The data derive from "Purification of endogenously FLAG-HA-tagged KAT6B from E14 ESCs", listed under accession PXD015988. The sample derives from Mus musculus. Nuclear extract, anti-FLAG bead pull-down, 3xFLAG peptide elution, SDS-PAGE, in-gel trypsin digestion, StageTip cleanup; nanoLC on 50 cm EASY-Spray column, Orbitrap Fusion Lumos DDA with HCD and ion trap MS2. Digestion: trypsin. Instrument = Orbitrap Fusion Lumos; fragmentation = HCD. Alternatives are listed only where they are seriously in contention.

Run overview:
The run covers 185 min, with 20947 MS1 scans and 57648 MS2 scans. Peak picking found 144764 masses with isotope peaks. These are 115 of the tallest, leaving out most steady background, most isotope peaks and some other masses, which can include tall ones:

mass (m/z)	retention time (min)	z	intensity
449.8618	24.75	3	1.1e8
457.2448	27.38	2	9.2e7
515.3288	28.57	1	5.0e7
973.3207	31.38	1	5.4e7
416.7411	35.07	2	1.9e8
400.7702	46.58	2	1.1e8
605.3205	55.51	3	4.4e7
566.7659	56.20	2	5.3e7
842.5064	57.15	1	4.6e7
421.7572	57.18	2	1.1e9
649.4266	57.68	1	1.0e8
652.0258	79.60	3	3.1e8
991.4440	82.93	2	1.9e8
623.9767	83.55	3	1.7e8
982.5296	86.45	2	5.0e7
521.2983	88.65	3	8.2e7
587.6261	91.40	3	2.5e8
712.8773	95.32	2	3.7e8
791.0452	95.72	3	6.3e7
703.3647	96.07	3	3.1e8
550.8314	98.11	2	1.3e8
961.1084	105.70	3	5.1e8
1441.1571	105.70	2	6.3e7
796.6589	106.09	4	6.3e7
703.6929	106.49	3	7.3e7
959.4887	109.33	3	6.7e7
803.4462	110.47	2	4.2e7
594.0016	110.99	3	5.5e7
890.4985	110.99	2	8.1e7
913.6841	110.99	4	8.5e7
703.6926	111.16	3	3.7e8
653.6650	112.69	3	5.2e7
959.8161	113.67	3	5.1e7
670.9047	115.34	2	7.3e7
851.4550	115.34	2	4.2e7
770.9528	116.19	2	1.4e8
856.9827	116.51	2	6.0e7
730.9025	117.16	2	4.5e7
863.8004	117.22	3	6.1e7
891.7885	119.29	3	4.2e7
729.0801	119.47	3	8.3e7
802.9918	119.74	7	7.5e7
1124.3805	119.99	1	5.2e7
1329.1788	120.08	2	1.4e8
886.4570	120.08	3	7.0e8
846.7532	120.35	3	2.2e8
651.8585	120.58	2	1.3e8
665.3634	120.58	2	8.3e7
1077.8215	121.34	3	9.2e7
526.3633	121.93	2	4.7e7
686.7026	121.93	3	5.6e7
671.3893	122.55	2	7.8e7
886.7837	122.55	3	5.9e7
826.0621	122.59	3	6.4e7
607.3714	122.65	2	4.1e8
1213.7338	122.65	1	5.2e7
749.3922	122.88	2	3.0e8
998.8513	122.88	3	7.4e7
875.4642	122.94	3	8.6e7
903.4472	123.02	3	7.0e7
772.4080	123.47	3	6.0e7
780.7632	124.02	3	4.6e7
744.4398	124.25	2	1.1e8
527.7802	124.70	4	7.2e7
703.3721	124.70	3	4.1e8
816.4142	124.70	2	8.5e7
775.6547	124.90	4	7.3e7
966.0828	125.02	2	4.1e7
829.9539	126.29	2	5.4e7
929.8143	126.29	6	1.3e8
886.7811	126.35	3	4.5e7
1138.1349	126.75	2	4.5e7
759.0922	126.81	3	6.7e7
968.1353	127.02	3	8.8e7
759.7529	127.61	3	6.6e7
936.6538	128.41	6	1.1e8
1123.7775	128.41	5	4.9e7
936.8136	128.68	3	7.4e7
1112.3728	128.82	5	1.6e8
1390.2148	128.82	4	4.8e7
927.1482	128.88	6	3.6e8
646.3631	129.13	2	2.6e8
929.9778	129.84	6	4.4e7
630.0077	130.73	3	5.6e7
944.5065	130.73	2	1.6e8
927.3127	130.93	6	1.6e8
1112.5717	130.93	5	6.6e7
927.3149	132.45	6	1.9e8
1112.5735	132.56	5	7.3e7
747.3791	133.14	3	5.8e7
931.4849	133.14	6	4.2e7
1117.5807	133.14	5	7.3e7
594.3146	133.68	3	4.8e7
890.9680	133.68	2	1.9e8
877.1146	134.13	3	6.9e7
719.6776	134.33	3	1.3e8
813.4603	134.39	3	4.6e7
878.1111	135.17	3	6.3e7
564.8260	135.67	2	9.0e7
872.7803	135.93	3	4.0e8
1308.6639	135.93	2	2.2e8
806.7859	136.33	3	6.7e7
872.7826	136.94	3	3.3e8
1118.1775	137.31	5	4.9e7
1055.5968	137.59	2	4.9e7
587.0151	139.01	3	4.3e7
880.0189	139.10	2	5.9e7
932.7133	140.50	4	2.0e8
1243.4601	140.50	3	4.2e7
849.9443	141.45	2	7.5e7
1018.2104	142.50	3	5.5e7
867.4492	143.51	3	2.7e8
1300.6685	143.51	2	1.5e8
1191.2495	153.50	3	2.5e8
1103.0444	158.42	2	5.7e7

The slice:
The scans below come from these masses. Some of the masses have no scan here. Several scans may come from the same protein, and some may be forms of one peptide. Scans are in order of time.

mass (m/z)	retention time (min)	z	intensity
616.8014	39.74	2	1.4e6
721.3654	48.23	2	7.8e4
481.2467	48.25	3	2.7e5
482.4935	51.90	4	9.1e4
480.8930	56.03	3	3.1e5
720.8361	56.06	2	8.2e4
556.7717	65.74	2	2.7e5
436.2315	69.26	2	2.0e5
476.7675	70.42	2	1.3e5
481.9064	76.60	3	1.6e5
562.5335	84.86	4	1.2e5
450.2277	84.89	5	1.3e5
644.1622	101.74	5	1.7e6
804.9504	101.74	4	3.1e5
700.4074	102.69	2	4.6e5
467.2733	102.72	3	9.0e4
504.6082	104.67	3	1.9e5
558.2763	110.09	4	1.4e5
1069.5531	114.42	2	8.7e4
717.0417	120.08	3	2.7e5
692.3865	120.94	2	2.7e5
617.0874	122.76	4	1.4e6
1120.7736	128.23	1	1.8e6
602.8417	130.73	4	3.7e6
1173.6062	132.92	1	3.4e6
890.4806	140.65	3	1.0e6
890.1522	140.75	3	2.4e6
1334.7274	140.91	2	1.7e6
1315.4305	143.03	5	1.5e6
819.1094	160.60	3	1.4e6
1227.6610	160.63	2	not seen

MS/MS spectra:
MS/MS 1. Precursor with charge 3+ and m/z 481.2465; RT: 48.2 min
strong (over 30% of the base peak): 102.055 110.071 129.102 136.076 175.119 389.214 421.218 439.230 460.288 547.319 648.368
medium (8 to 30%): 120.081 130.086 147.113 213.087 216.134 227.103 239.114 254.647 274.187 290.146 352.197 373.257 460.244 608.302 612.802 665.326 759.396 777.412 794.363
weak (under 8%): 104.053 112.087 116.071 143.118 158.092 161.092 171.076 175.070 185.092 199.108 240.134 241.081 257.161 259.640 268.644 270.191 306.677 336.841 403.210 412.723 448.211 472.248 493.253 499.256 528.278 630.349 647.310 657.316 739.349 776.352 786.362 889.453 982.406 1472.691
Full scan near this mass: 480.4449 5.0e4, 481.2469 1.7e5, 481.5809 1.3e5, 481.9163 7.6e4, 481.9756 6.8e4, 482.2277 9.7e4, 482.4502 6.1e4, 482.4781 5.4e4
Peak assignments: 175.119 y_1; 274.187 y_2; 373.257 y_3; 460.288 y_4; 547.319 y_5; 648.368 y_6; 777.412 y_7; 239.114 b_2; 352.197 b_3; 439.230 b_4; 268.644 b_5^2; 665.326 b_6; 794.363 b_7; 448.211 b_8^2; 158.092 y_1-NH3; 257.161 y_2-NH3; 630.349 y_6-H2O; 759.396 y_7-H2O; 493.253 y_9-H2O^2; 421.218 b_4-H2O; 259.640 b_5-H2O^2; 647.310 b_6-H2O; 776.352 b_7-H2O; 175.070 internal SS; 185.092 internal SP; 199.108 internal PE-CO; 227.103 internal PE; 102.055 imm E; 110.071 imm H; 112.087 imm R-NH3
Proposed peptide: HTLSPEETSSVVR
Match probability: 0.99
From: Nucleoporin NUP188 (Nup188, Q6ZQH8)

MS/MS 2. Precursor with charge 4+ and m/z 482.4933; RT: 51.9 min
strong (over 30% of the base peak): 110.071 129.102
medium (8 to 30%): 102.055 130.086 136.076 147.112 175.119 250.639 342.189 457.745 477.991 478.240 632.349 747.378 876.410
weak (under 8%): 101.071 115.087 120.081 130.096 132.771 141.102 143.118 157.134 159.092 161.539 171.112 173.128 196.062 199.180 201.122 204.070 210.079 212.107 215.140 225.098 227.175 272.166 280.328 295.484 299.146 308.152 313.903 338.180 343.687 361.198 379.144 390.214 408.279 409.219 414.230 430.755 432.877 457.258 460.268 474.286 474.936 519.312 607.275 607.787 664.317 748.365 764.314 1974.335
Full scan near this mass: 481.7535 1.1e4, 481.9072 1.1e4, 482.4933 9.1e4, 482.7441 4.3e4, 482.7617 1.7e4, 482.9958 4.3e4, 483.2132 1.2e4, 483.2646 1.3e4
Peak assignments: 175.119 y_1; 361.198 y_2; 474.286 y_3; 632.349 y_5; 747.378 y_6; 876.410 y_7; 250.639 b_4^2; 308.152 b_5^2; 414.230 b_7^2; 457.745 b_8^2; 457.258 y_3-NH3; 299.146 b_5-H2O^2; 477.991 precursor-H2O^4; 478.240 precursor-NH3^4; 173.128 internal LS-CO; 201.122 internal LS; 215.140 internal TL; 225.098 internal SH; 338.180 internal LSH; 102.055 imm E; 110.071 imm H; 159.092 imm W
Proposed peptide: HKPHDVLSHEDGTLWR
Match probability: 0.99
From: Nucleoporin NUP188 (Nup188, Q6ZQH8)

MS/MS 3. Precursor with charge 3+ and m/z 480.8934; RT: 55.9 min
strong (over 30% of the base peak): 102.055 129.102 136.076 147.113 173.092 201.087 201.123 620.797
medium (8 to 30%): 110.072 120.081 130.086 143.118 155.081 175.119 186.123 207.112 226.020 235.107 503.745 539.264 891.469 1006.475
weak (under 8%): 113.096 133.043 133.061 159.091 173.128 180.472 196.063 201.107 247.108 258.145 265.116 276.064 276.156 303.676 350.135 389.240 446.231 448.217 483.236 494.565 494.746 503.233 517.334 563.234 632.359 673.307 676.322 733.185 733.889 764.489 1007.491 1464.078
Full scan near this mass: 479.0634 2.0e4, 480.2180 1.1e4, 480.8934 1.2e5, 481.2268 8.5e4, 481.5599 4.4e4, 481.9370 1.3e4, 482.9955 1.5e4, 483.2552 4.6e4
Peak assignments: 147.113 y_1; 276.156 y_2; 389.240 y_3; 517.334 y_4; 632.359 y_5; 891.469 y_7; 446.231 y_7^2; 1006.475 y_8; 503.745 y_8^2; 539.264 y_9^2; 620.797 y_10^2; 201.087 b_2; 129.102 y_1-H2O; 130.086 y_1-NH3; 258.145 y_2-H2O; 494.746 y_8-H2O^2; 676.322 y_11-H2O^2; 173.092 a_2; 207.112 internal YA-CO; 235.107 internal YA; 276.064 internal DC(cam); 350.135 internal YAD; 102.055 imm E; 133.043 imm C(cam); 136.076 imm Y
Proposed peptide: AEYADC(cam)VDKLEK
Match probability: 0.99
From: Nucleoporin NUP188 (Nup188, Q6ZQH8)

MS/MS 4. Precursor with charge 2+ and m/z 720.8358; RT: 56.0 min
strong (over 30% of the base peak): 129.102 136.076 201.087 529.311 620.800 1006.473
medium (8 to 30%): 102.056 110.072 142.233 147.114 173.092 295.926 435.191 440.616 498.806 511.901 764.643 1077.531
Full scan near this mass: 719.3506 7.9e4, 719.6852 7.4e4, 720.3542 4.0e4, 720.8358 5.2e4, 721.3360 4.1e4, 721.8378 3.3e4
The same neutral mass as scan 3, in a different charge state and at about the same time. Shared peaks include scan 3's b_2, y_1 and y_10^2.
Peak assignments: 147.114 y_1; 1077.531 y_9; 620.800 y_10^2; 201.087 b_2; 435.191 b_4; 129.102 y_1-H2O; 173.092 a_2; 102.056 imm E; 136.076 imm Y
Proposed peptide: AEYADC(cam)VDKLEK
Match probability: 0.90
From: Nucleoporin NUP188 (Nup188, Q6ZQH8)

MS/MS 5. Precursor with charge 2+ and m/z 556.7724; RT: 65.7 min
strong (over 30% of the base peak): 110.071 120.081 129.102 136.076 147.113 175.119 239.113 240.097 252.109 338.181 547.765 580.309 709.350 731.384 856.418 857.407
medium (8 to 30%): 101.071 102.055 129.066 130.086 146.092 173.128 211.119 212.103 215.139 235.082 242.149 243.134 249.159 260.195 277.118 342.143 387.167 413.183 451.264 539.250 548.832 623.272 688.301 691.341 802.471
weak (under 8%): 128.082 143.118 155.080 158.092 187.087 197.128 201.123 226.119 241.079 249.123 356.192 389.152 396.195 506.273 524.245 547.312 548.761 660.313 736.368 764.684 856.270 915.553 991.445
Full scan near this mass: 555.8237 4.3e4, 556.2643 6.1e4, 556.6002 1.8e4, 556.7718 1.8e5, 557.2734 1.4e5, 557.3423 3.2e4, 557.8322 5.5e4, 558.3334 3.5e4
Peak assignments: 175.119 y_1; 338.181 y_2; 451.264 y_3; 580.309 y_4; 709.350 y_5; 856.418 y_6; 158.092 y_1-NH3; 691.341 y_5-H2O; 239.113 b_2-H2O; 240.097 b_2-NH3; 387.167 b_3-NH3; 101.071 a_1; 547.765 precursor-H2O^2; 215.139 internal EL-CO; 243.134 internal EL; 249.123 internal FE-CO; 277.118 internal FE; 102.055 imm E; 120.081 imm F; 136.076 imm Y
Proposed peptide: QQFEELYR
Match probability: 0.99
From: Nucleoporin NUP188 (Nup188, Q6ZQH8)

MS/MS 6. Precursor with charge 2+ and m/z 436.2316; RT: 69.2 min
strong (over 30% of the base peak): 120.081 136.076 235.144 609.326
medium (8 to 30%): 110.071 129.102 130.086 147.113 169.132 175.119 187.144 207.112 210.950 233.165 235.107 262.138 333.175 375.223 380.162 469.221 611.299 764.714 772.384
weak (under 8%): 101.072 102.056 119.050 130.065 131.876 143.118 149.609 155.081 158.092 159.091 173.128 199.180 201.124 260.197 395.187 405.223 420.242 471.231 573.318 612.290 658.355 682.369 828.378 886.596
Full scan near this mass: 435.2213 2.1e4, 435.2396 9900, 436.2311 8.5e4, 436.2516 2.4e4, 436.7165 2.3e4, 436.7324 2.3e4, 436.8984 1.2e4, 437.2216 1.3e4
Peak assignments: 147.113 y_1; 262.138 y_2; 375.223 y_3; 609.326 y_5; 772.384 y_6; 129.102 y_1-H2O; 130.086 y_1-NH3; 235.144 a_2; 207.112 internal SF-CO; 235.107 internal SF; 120.081 imm F; 136.076 imm Y
Proposed peptide: VYSFLDK
Match probability: 0.98
From: Nucleoporin NUP188 (Nup188, Q6ZQH8)

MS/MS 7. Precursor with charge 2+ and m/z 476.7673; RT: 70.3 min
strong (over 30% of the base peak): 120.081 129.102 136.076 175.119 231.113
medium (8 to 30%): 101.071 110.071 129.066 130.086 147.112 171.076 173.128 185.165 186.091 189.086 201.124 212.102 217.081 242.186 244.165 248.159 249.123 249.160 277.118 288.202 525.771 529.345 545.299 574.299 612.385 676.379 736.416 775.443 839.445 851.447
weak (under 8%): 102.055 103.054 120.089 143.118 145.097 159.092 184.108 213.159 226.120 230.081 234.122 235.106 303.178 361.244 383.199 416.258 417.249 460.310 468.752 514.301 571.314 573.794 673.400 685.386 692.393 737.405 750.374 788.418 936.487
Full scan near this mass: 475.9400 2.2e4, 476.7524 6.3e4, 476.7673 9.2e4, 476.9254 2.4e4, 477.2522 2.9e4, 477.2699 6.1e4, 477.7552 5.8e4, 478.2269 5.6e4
Peak assignments: 175.119 y_1; 303.178 y_2; 416.258 y_3; 529.345 y_4; 676.379 y_5; 839.445 y_6; 612.385 y_5-CH4SO; 775.443 y_6-CH4SO; 249.160 a_2; 101.071 imm Q; 136.076 imm Y
Proposed peptide: IYM(ox)LLQR
Match probability: 0.99
From: Nucleoporin NUP188 (Nup188, Q6ZQH8)

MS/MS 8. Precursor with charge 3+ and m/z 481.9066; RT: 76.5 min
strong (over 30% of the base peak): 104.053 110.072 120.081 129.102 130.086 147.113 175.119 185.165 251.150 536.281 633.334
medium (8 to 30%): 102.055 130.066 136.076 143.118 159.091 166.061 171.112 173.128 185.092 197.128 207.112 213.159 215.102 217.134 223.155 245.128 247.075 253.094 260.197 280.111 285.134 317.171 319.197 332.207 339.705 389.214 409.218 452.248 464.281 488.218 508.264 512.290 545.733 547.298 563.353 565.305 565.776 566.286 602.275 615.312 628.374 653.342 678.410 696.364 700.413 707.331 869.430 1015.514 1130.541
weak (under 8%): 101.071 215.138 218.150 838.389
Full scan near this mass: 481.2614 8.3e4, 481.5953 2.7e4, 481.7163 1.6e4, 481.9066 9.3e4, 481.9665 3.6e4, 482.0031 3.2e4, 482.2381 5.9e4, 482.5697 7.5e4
Peak assignments: 175.119 y_1; 389.214 y_3; 536.281 y_4; 633.334 y_5; 317.171 y_5^2; 251.150 b_2; 565.305 b_6; 332.207 b_3-H2O; 547.298 b_6-H2O; 223.155 a_2; 104.053 imm M; 110.072 imm H; 120.081 imm F
Proposed peptide: HLVGGTMDPFVDR
Match probability: 0.99
From: Nucleoporin NUP188 (Nup188, Q6ZQH8)

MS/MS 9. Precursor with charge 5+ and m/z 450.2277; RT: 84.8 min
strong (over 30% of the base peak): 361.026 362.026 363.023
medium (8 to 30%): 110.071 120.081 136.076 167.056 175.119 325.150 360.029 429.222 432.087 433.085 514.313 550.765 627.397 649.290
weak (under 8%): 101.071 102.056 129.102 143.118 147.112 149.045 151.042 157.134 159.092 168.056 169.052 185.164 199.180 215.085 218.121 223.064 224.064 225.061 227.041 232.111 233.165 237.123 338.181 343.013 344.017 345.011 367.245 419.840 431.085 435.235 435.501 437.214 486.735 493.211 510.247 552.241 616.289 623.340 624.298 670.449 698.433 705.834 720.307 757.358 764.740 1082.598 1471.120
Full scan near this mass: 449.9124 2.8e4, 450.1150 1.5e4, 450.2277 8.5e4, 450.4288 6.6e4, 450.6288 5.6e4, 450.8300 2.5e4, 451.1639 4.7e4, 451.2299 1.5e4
Peak assignments: 175.119 y_1; 338.181 y_2; 435.235 y_3; 218.121 y_3^2; 429.222 y_6^2; 486.735 y_7^2; 550.765 y_8^2; 624.298 y_9^2; 705.834 y_10^2; 510.247 b_4; 623.340 b_5; 232.111 a_2; 101.071 imm Q; 102.056 imm E; 110.071 imm H; 120.081 imm F; 136.076 imm Y
Proposed peptide: C(cam)VLHLLTYFQDERHPYR
Match probability: 0.99
From: Nucleoporin NUP188 (Nup188, Q6ZQH8)

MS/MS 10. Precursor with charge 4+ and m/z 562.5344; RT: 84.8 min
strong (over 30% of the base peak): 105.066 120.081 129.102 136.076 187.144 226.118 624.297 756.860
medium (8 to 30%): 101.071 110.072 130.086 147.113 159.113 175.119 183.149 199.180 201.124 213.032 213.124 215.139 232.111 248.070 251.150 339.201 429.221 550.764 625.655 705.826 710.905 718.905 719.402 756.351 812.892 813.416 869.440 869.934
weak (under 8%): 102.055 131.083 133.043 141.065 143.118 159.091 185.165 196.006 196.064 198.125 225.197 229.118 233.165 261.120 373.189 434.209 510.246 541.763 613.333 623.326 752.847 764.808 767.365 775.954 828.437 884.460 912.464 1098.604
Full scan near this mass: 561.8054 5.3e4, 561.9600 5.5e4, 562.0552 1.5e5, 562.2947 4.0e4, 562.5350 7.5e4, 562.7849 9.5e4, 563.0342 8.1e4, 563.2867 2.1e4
Same neutral mass as scan 9, in a different charge state and at about the same time. The peaks in common include scan 9's b_4, b_5, y_1, y_6^2, y_8^2, y_9^2 and y_10^2.
Peak assignments: 175.119 y_1; 429.221 y_6^2; 550.764 y_8^2; 624.297 y_9^2; 705.826 y_10^2; 756.351 y_11^2; 812.892 y_12^2; 869.440 y_13^2; 625.655 y_14^3; 373.189 b_3; 510.246 b_4; 623.326 b_5; 541.763 y_8-H2O^2; 133.043 a_1; 232.111 a_2; 101.071 imm Q; 102.055 imm E; 110.072 imm H; 120.081 imm F; 136.076 imm Y; 756.860 y_11^2 13C
Proposed peptide: C(cam)VLHLLTYFQDERHPYR
Match probability: 0.99
From: Nucleoporin NUP188 (Nup188, Q6ZQH8)

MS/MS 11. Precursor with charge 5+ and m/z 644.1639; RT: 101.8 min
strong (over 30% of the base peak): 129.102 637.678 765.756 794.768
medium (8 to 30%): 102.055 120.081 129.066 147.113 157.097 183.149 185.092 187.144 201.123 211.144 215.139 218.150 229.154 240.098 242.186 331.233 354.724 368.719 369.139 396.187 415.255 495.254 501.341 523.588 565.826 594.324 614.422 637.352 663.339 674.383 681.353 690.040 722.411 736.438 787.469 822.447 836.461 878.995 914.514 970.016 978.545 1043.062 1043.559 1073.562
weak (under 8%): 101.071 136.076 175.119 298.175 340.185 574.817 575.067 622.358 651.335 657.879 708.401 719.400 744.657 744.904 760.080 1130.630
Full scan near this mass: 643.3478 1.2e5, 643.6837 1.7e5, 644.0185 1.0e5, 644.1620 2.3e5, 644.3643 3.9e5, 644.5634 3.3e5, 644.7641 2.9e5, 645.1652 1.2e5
Peak assignments: 147.113 y_1; 218.150 y_2; 331.233 y_3; 501.341 y_5; 614.422 y_6; 822.447 y_16^2; 878.995 y_17^2; 914.514 y_18^2; 978.545 y_19^2; 1043.062 y_20^2; 765.756 y_22^3; 794.768 y_23^3; 242.186 b_2; 736.438 b_7; 368.719 b_7^2; 690.040 b_20^3; 129.102 y_1-H2O; 201.123 y_2-NH3; 970.016 y_19-NH3^2; 719.400 b_7-NH3; 622.358 b_12-H2O^2; 298.175 internal SPL; 340.185 internal PLE; 396.187 internal PPSN; 495.254 internal PPSNV; 594.324 internal PPSNVV; 101.071 imm Q; 102.055 imm E; 1043.559 y_20^2 13C
Proposed peptide: LKPPSNVVSPLEQALTQHGAHGNNLIAVLAK
Match probability: 0.99
From: Nucleoporin NUP188 (Nup188, Q6ZQH8)

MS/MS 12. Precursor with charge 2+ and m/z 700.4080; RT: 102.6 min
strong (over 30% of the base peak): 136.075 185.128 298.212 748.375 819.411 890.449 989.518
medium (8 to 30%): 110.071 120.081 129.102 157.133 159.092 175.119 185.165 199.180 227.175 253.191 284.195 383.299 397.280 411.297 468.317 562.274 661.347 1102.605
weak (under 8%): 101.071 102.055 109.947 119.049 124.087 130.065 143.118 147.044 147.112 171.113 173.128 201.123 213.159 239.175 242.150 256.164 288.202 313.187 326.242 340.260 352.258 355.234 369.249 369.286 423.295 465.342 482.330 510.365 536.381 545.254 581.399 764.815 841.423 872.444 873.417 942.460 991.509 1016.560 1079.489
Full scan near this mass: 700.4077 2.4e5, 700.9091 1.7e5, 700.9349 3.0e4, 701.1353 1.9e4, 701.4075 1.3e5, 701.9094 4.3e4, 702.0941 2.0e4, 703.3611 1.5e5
Peak assignments: 175.119 y_1; 288.202 y_2; 562.274 y_4; 661.347 y_5; 748.375 y_6; 819.411 y_7; 890.449 y_8; 989.518 y_9; 1102.605 y_10; 185.128 b_2; 298.212 b_3; 411.297 b_4; 510.365 b_5; 581.399 b_6; 545.254 y_4-NH3; 872.444 y_8-H2O; 873.417 y_8-NH3; 157.133 a_2; 383.299 a_4; 143.118 internal VA-CO; 171.113 internal VA; 185.165 internal LV-CO; 199.180 internal LL-CO; 213.159 internal LV; 227.175 internal LL; 242.150 internal VAA; 284.195 internal LVA; 326.242 internal LLV; 340.260 internal LLL; 355.234 internal LVAA; 397.280 internal LLVA
Proposed peptide: ALLLVAASVNC(cam)LR
Match probability: 0.99
From: Nucleoporin NUP188 (Nup188, Q6ZQH8)

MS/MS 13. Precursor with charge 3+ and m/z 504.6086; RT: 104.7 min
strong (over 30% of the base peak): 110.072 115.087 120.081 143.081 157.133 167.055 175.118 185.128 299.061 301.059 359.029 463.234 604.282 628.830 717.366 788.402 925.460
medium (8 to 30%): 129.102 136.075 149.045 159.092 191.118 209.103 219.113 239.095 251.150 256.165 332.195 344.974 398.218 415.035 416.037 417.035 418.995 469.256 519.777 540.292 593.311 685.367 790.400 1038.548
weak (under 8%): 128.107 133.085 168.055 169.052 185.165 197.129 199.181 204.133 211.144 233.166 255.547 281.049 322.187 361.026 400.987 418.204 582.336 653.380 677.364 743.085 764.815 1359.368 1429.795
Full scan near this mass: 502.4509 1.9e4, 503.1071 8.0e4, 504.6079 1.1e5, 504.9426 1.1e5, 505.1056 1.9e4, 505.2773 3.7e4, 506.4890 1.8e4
Peak assignments: 175.118 y_1; 418.204 y_3; 604.282 y_4; 717.366 y_5; 788.402 y_6; 925.460 y_7; 463.234 y_7^2; 1038.548 y_8; 519.777 y_8^2; 593.311 y_9^2; 628.830 y_10^2; 685.367 y_11^2; 143.081 b_2; 256.165 b_3; 115.087 a_2; 157.133 internal AI-CO; 185.128 internal AI; 191.118 internal AF-CO; 209.103 internal HA; 219.113 internal AF; 251.150 internal LH; 322.187 internal LHA; 332.195 internal IAF; 398.218 internal FLH; 469.256 internal AFLH; 110.072 imm H; 120.081 imm F; 159.092 imm W
Proposed peptide: AAIAFLHALWQDR
Match probability: 0.99
From: Nucleoporin NUP188 (Nup188, Q6ZQH8)

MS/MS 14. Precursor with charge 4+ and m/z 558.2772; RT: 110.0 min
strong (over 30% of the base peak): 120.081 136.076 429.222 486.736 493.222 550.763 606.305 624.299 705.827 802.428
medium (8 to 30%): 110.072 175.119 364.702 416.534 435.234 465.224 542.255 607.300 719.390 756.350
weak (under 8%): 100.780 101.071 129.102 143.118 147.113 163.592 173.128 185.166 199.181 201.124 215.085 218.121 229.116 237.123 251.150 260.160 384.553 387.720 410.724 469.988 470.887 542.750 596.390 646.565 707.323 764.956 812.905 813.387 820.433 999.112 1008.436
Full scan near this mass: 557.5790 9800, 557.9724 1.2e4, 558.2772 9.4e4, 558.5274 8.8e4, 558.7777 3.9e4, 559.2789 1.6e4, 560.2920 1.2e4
Compared with scan 9, this peptide measures about 17.02 Da lighter. Recurring here: that scan's y_1, y_3, y_3^2, y_6^2, y_7^2, y_8^2, y_9^2 and y_10^2. Moved by the same mass: that scan's b_4 to 493.222, b_5 to 606.305.
Peak assignments: 175.119 y_1; 435.234 y_3; 218.121 y_3^2; 364.702 y_5^2; 429.222 y_6^2; 486.736 y_7^2; 550.763 y_8^2; 624.299 y_9^2; 416.534 y_9^3; 705.827 y_10^2; 470.887 y_10^3; 756.350 y_11^2; 812.905 y_12^2; 493.222 b_4; 606.305 b_5; 719.390 b_6; 820.433 b_7; 410.724 b_7^2; 542.255 y_8-NH3^2; 802.428 b_7-H2O; 215.085 a_2; 465.224 a_4; 251.150 internal LH; 101.071 imm Q; 110.072 imm H; 120.081 imm F; 136.076 imm Y
Proposed peptide: C(pyrocam)VLHLLTYFQDERHPYR
Match probability: 0.70
Other candidates: anything else (0.30)
From: Nucleoporin NUP188 (Nup188, Q6ZQH8), if the peptide is right

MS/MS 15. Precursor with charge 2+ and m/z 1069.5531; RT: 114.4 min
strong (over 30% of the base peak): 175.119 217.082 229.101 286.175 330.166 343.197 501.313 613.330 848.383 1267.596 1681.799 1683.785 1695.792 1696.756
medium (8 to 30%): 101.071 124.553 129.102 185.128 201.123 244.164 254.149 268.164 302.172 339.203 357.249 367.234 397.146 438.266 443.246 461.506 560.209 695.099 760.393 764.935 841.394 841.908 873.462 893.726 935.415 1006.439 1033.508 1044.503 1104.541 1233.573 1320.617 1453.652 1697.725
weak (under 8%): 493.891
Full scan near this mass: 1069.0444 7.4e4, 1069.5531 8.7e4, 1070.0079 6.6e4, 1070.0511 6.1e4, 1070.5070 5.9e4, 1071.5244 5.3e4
Peak assignments: 175.119 y_1; 501.313 y_5; 760.393 y_8; 1033.508 y_10; 1104.541 y_11; 1267.596 y_12; 1681.799 y_16; 185.128 b_2; 286.175 b_3; 268.164 b_3-H2O; 367.234 b_4-H2O; 438.266 b_5-H2O; 343.197 internal ATVA
Proposed peptide: LATVAPMSVYAC(cam)LGSDAAAIR picked at isotope +1
Match probability: 0.90
From: Nucleoporin NUP188 (Nup188, Q6ZQH8)

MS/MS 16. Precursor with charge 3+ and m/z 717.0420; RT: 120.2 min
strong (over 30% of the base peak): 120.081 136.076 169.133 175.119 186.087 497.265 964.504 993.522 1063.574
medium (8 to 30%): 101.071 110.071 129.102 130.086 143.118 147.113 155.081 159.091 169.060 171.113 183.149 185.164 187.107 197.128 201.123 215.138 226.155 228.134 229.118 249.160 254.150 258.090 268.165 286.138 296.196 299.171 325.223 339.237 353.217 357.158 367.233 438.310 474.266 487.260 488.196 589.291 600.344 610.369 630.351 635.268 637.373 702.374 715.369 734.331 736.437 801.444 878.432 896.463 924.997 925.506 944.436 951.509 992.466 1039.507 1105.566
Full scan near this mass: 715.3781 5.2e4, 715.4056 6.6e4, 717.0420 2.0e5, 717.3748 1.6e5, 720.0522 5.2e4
Peak assignments: 147.113 y_1; 637.373 y_5; 736.437 y_6; 896.463 y_7; 993.522 y_8; 497.265 y_8^2; 186.087 b_2; 299.171 b_3; 944.436 b_10; 129.102 y_1-H2O; 130.086 y_1-NH3; 169.060 b_2-NH3; 1039.507 b_11-H2O; 357.158 internal VPC(cam); 367.233 internal GLVP; 488.196 internal PC(cam)VM; 635.268 internal PC(cam)VMF; 734.331 internal PC(cam)VMFV; 101.071 imm Q; 120.081 imm F
Proposed peptide: GQLGSTQSQGLVPC(cam)VMFVLK
Match probability: 0.90
From: Nucleoporin NUP188 (Nup188, Q6ZQH8)

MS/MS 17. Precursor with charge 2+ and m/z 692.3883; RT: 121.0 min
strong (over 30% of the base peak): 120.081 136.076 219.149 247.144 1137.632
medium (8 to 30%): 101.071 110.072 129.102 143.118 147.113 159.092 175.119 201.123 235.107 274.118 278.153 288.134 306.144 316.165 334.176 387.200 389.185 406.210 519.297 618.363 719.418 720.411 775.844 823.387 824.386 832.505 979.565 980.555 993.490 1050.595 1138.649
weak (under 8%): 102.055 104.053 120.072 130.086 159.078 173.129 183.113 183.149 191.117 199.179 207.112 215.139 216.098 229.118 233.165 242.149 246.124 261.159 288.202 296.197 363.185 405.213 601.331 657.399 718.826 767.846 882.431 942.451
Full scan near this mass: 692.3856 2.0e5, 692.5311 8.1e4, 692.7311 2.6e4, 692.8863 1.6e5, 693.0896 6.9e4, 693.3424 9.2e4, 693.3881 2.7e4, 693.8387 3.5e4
Peak assignments: 147.113 y_1; 278.153 y_2; 406.210 y_3; 519.297 y_4; 618.363 y_5; 719.418 y_6; 979.565 y_8; 1050.595 y_9; 1137.632 y_10; 247.144 b_2; 334.176 b_3; 405.213 b_4; 129.102 y_1-H2O; 130.086 y_1-NH3; 389.185 y_3-NH3; 601.331 y_5-NH3; 316.165 b_3-H2O; 387.200 b_4-H2O; 219.149 a_2; 173.129 internal TV-CO; 183.113 internal TV-H2O; 201.123 internal TV; 207.112 internal FS-CO; 215.139 internal IT; 233.165 internal FI-CO; 235.107 internal FS; 242.149 internal LQ; 261.159 internal FI; 288.134 internal FSA-H2O; 306.144 internal FSA; 101.071 imm Q; 104.053 imm M; 120.081 imm F
Proposed peptide: VFSAFITVLQMK
Match probability: 0.99
From: Nucleoporin NUP188 (Nup188, Q6ZQH8)

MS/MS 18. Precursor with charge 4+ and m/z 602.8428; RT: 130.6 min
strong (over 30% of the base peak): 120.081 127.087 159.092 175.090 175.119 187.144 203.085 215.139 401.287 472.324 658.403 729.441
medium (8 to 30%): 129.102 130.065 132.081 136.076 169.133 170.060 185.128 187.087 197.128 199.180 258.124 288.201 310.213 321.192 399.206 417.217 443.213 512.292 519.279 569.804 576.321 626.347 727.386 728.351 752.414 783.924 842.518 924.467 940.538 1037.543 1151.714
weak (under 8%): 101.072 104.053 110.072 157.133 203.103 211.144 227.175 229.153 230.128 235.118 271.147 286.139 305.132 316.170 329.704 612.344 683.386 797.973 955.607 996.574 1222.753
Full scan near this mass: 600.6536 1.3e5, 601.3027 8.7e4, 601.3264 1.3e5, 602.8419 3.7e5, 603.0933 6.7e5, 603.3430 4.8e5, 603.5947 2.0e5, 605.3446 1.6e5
Peak assignments: 175.119 y_1; 288.201 y_2; 401.287 y_3; 472.324 y_4; 658.403 y_5; 329.704 y_5^2; 729.441 y_6; 842.518 y_7; 955.607 y_8; 1151.714 y_10; 1222.753 y_11; 996.574 y_18^2; 203.085 b_2; 316.170 b_3; 417.217 b_4; 727.386 b_14^2; 783.924 b_15^2; 321.192 y_5-NH3^2; 399.206 b_4-H2O; 512.292 b_5-H2O; 175.090 a_2; 157.133 internal LA-CO; 169.133 internal PV-CO; 185.128 internal LA; 187.144 internal LT-CO; 197.128 internal PV; 199.180 internal LL-CO; 211.144 internal IP; 215.139 internal LT; 227.175 internal LL; 230.128 internal AW-CO; 235.118 internal PH; 258.124 internal AW; 286.139 internal LGD; 310.213 internal PVL; 443.213 internal PHHA; 104.053 imm M; 110.072 imm H; 159.092 imm W
Proposed peptide: AMLTLGDIPHHAPVLLAWALLR
Match probability: 0.99
From: Nucleoporin NUP188 (Nup188, Q6ZQH8)

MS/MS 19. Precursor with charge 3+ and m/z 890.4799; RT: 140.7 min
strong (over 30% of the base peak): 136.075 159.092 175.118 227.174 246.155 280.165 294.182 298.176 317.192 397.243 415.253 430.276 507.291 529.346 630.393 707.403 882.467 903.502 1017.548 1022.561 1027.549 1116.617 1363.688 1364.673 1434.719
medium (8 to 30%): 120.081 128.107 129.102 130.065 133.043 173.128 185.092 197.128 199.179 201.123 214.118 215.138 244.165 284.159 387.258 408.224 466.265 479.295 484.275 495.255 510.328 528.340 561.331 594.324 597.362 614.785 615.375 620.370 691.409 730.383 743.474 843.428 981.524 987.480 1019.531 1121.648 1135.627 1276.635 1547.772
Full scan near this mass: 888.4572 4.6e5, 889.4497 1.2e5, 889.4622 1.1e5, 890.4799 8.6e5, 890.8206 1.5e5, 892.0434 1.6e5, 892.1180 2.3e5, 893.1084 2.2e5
Peak assignments: 175.118 y_1; 246.155 y_2; 317.192 y_3; 430.276 y_4; 529.346 y_5; 630.393 y_6; 743.474 y_7; 903.502 y_8; 1017.548 y_9; 1116.617 y_10; 1276.635 y_11; 1363.688 y_12; 1434.719 y_13; 1027.549 y_19^2; 215.138 b_2; 415.253 b_4; 528.340 b_5; 615.375 b_6; 1121.648 b_11; 197.128 b_2-H2O; 298.176 b_3-H2O; 397.243 b_4-H2O; 510.328 b_5-H2O; 597.362 b_6-H2O; 387.258 a_4; 173.128 internal TV-CO; 185.092 internal SP; 201.123 internal TV; 214.118 internal VN; 294.182 internal PPV; 408.224 internal PPVN; 507.291 internal PPVNV; 133.043 imm C(cam)
Proposed peptide: LTTVISPPVNVIASC(cam)VNC(cam)LTVLAAR picked at isotope +1
Match probability: 0.90
From: Nucleoporin NUP188 (Nup188, Q6ZQH8)

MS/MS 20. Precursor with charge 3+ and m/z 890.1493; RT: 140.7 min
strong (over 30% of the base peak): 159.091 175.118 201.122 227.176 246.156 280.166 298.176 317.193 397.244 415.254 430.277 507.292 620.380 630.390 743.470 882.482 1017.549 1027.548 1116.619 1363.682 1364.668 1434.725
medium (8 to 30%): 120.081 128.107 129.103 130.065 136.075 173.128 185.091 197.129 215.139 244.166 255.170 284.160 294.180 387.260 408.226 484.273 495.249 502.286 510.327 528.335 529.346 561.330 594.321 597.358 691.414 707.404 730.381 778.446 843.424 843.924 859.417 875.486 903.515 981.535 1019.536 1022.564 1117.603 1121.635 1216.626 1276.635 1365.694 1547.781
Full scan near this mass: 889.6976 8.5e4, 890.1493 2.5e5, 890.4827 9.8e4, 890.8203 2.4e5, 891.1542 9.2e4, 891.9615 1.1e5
Peak assignments: 175.118 y_1; 246.156 y_2; 317.193 y_3; 430.277 y_4; 529.346 y_5; 630.390 y_6; 743.470 y_7; 903.515 y_8; 1017.549 y_9; 1116.619 y_10; 1276.635 y_11; 1363.682 y_12; 1434.725 y_13; 1027.548 y_19^2; 215.139 b_2; 415.254 b_4; 528.335 b_5; 197.129 b_2-H2O; 298.176 b_3-H2O; 397.244 b_4-H2O; 510.327 b_5-H2O; 597.358 b_6-H2O; 387.260 a_4; 173.128 internal TV-CO; 185.091 internal SP; 201.122 internal TV; 294.180 internal PPV; 408.226 internal PPVN; 507.292 internal PPVNV; 620.380 internal PPVNVI
Proposed peptide: LTTVISPPVNVIASC(cam)VNC(cam)LTVLAAR
Match probability: 0.90
From: Nucleoporin NUP188 (Nup188, Q6ZQH8)

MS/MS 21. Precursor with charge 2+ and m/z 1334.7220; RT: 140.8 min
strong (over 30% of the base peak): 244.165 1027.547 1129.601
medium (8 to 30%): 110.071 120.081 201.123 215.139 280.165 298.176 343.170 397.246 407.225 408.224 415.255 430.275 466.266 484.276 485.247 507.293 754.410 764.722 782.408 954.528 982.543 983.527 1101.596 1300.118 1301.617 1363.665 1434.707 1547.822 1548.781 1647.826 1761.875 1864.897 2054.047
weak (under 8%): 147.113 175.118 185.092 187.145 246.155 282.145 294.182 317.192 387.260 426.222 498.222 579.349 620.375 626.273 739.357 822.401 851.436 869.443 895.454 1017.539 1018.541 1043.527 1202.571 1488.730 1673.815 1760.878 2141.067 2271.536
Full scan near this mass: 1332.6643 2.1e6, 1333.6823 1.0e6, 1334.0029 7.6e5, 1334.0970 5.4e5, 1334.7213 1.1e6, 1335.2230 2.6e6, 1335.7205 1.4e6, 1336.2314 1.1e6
Same neutral mass as scan 20, at another charge and at about the same time. The peaks in common include that scan's y_1, y_2, y_3, y_4, y_9, y_12, y_13 and y_19^2.
Peak assignments: 175.118 y_1; 246.155 y_2; 317.192 y_3; 430.275 y_4; 1017.539 y_9; 1363.665 y_12; 1434.707 y_13; 1547.822 y_14; 1027.547 y_19^2; 215.139 b_2; 415.255 b_4; 1018.541 y_19-H2O^2; 298.176 b_3-H2O; 397.246 b_4-H2O; 187.145 a_2; 387.260 a_4; 282.145 internal SPP; 294.182 internal PPV; 408.224 internal PPVN; 507.293 internal PPVNV; 620.375 internal PPVNVI
Proposed peptide: LTTVISPPVNVIASC(cam)VNC(cam)LTVLAAR
Match probability: 0.90
From: Nucleoporin NUP188 (Nup188, Q6ZQH8)

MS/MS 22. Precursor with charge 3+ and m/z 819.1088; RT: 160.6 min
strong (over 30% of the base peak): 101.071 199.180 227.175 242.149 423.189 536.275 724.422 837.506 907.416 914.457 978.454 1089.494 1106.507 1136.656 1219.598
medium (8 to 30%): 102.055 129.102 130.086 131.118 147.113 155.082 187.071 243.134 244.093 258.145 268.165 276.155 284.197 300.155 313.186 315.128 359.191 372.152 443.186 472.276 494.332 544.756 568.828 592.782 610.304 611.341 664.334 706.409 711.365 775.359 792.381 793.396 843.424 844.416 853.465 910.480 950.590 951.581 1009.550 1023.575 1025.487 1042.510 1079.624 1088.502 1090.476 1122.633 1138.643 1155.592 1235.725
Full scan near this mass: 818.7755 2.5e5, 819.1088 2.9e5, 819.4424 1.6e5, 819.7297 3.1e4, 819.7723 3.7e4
Peak assignments: 147.113 y_1; 276.155 y_2; 423.189 y_3; 536.275 y_4; 664.334 y_5; 907.416 y_7; 978.454 y_8; 1106.507 y_9; 1219.598 y_10; 610.304 y_10^2; 227.175 b_2; 284.197 b_3; 494.332 b_5; 724.422 b_7; 837.506 b_8; 950.590 b_9; 1079.624 b_10; 1136.656 b_11; 1235.725 b_12; 129.102 y_1-H2O; 130.086 y_1-NH3; 258.145 y_2-H2O; 359.191 y_3-CH4SO; 472.276 y_4-CH4SO; 775.359 y_6-NH3; 843.424 y_7-CH4SO; 914.457 y_8-CH4SO; 1042.510 y_9-CH4SO; 1088.502 y_9-H2O; 1089.494 y_9-NH3; 544.756 y_9-H2O^2; 1155.592 y_10-CH4SO; 706.409 b_7-H2O; 199.180 a_2; 155.082 internal GP; 187.071 internal EG; 242.149 internal LQ; 243.134 internal EI; 244.093 internal DQ; 268.165 internal LGP; 300.155 internal LEG; 313.186 internal LQA; 315.128 internal QAD; 372.152 internal DQQ; 443.186 internal QADQ; 101.071 imm Q; 102.055 imm E
Proposed peptide: ILGPLTEILEGVLQADQQLM(ox)EK picked at isotope +1
Match probability: 0.99
From: Nucleoporin NUP188 (Nup188, Q6ZQH8)

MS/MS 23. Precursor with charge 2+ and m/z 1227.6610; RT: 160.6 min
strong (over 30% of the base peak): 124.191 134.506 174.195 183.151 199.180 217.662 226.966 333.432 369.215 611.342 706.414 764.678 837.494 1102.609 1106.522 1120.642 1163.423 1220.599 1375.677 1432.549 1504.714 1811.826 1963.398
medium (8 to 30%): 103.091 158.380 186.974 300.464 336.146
Peak assignments: 1106.522 y_9; 1375.677 y_12; 1504.714 y_13; 837.494 b_8; 706.414 b_7-H2O; 199.180 a_2; 369.215 internal GPLT
Proposed peptide: ILGPLTEILEGVLQADQQLM(ox)EK
Match probability: 0.60
Other candidates: anything else (0.40)
From: Nucleoporin NUP188 (Nup188, Q6ZQH8), if the peptide is right

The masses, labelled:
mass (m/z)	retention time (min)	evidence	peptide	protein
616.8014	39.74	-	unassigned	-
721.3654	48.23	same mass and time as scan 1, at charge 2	HTLSPEETSSVVR	Nup188
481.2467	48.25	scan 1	HTLSPEETSSVVR	Nup188
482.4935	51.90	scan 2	HKPHDVLSHEDGTLWR	Nup188
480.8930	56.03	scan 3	AEYADC(cam)VDKLEK	Nup188
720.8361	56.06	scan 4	AEYADC(cam)VDKLEK	Nup188
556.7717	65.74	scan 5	QQFEELYR	Nup188
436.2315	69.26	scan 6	VYSFLDK	Nup188
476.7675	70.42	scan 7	IYM(ox)LLQR	Nup188
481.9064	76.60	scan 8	HLVGGTMDPFVDR	Nup188
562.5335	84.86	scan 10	C(cam)VLHLLTYFQDERHPYR	Nup188
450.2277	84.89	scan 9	C(cam)VLHLLTYFQDERHPYR	Nup188
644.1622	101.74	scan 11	LKPPSNVVSPLEQALTQHGAHGNNLIAVLAK	Nup188
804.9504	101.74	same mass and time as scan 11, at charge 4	LKPPSNVVSPLEQALTQHGAHGNNLIAVLAK	Nup188
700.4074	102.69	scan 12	ALLLVAASVNC(cam)LR	Nup188
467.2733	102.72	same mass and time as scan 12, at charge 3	ALLLVAASVNC(cam)LR	Nup188
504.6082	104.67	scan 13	AAIAFLHALWQDR	Nup188
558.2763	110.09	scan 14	C(pyrocam)VLHLLTYFQDERHPYR (uncertain)	Nup188, if the peptide is right
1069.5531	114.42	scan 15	LATVAPMSVYAC(cam)LGSDAAAIR picked at isotope +1	Nup188
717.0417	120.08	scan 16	GQLGSTQSQGLVPC(cam)VMFVLK	Nup188
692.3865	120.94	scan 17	VFSAFITVLQMK	Nup188
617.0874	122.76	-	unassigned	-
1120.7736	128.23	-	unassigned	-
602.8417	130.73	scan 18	AMLTLGDIPHHAPVLLAWALLR	Nup188
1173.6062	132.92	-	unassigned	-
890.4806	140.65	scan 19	LTTVISPPVNVIASC(cam)VNC(cam)LTVLAAR picked at isotope +1	Nup188
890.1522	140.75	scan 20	LTTVISPPVNVIASC(cam)VNC(cam)LTVLAAR	Nup188
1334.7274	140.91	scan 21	LTTVISPPVNVIASC(cam)VNC(cam)LTVLAAR	Nup188
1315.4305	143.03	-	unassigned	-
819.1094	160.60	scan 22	ILGPLTEILEGVLQADQQLM(ox)EK picked at isotope +1	Nup188
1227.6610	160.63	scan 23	ILGPLTEILEGVLQADQQLM(ox)EK (uncertain)	Nup188, if the peptide is right

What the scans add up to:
- Scans 1, 2, 3, 4, 5, 6, 7, 8, 9, 10, 11, 12, 13, 15, 16, 17, 18, 19, 20, 21 and 22: 17 peptides of Nucleoporin NUP188 (Nup188, Q6ZQH8). These scans cover residues 139-167, 175-182, 252-264, 309-343, 464-470, 480-495, 593-624, 693-712, 827-857, 878-898, 983-995, 1142-1154, 1180-1201 and 1206-1217 of its 1759 residues. Scans 14 and 23 may belong here too.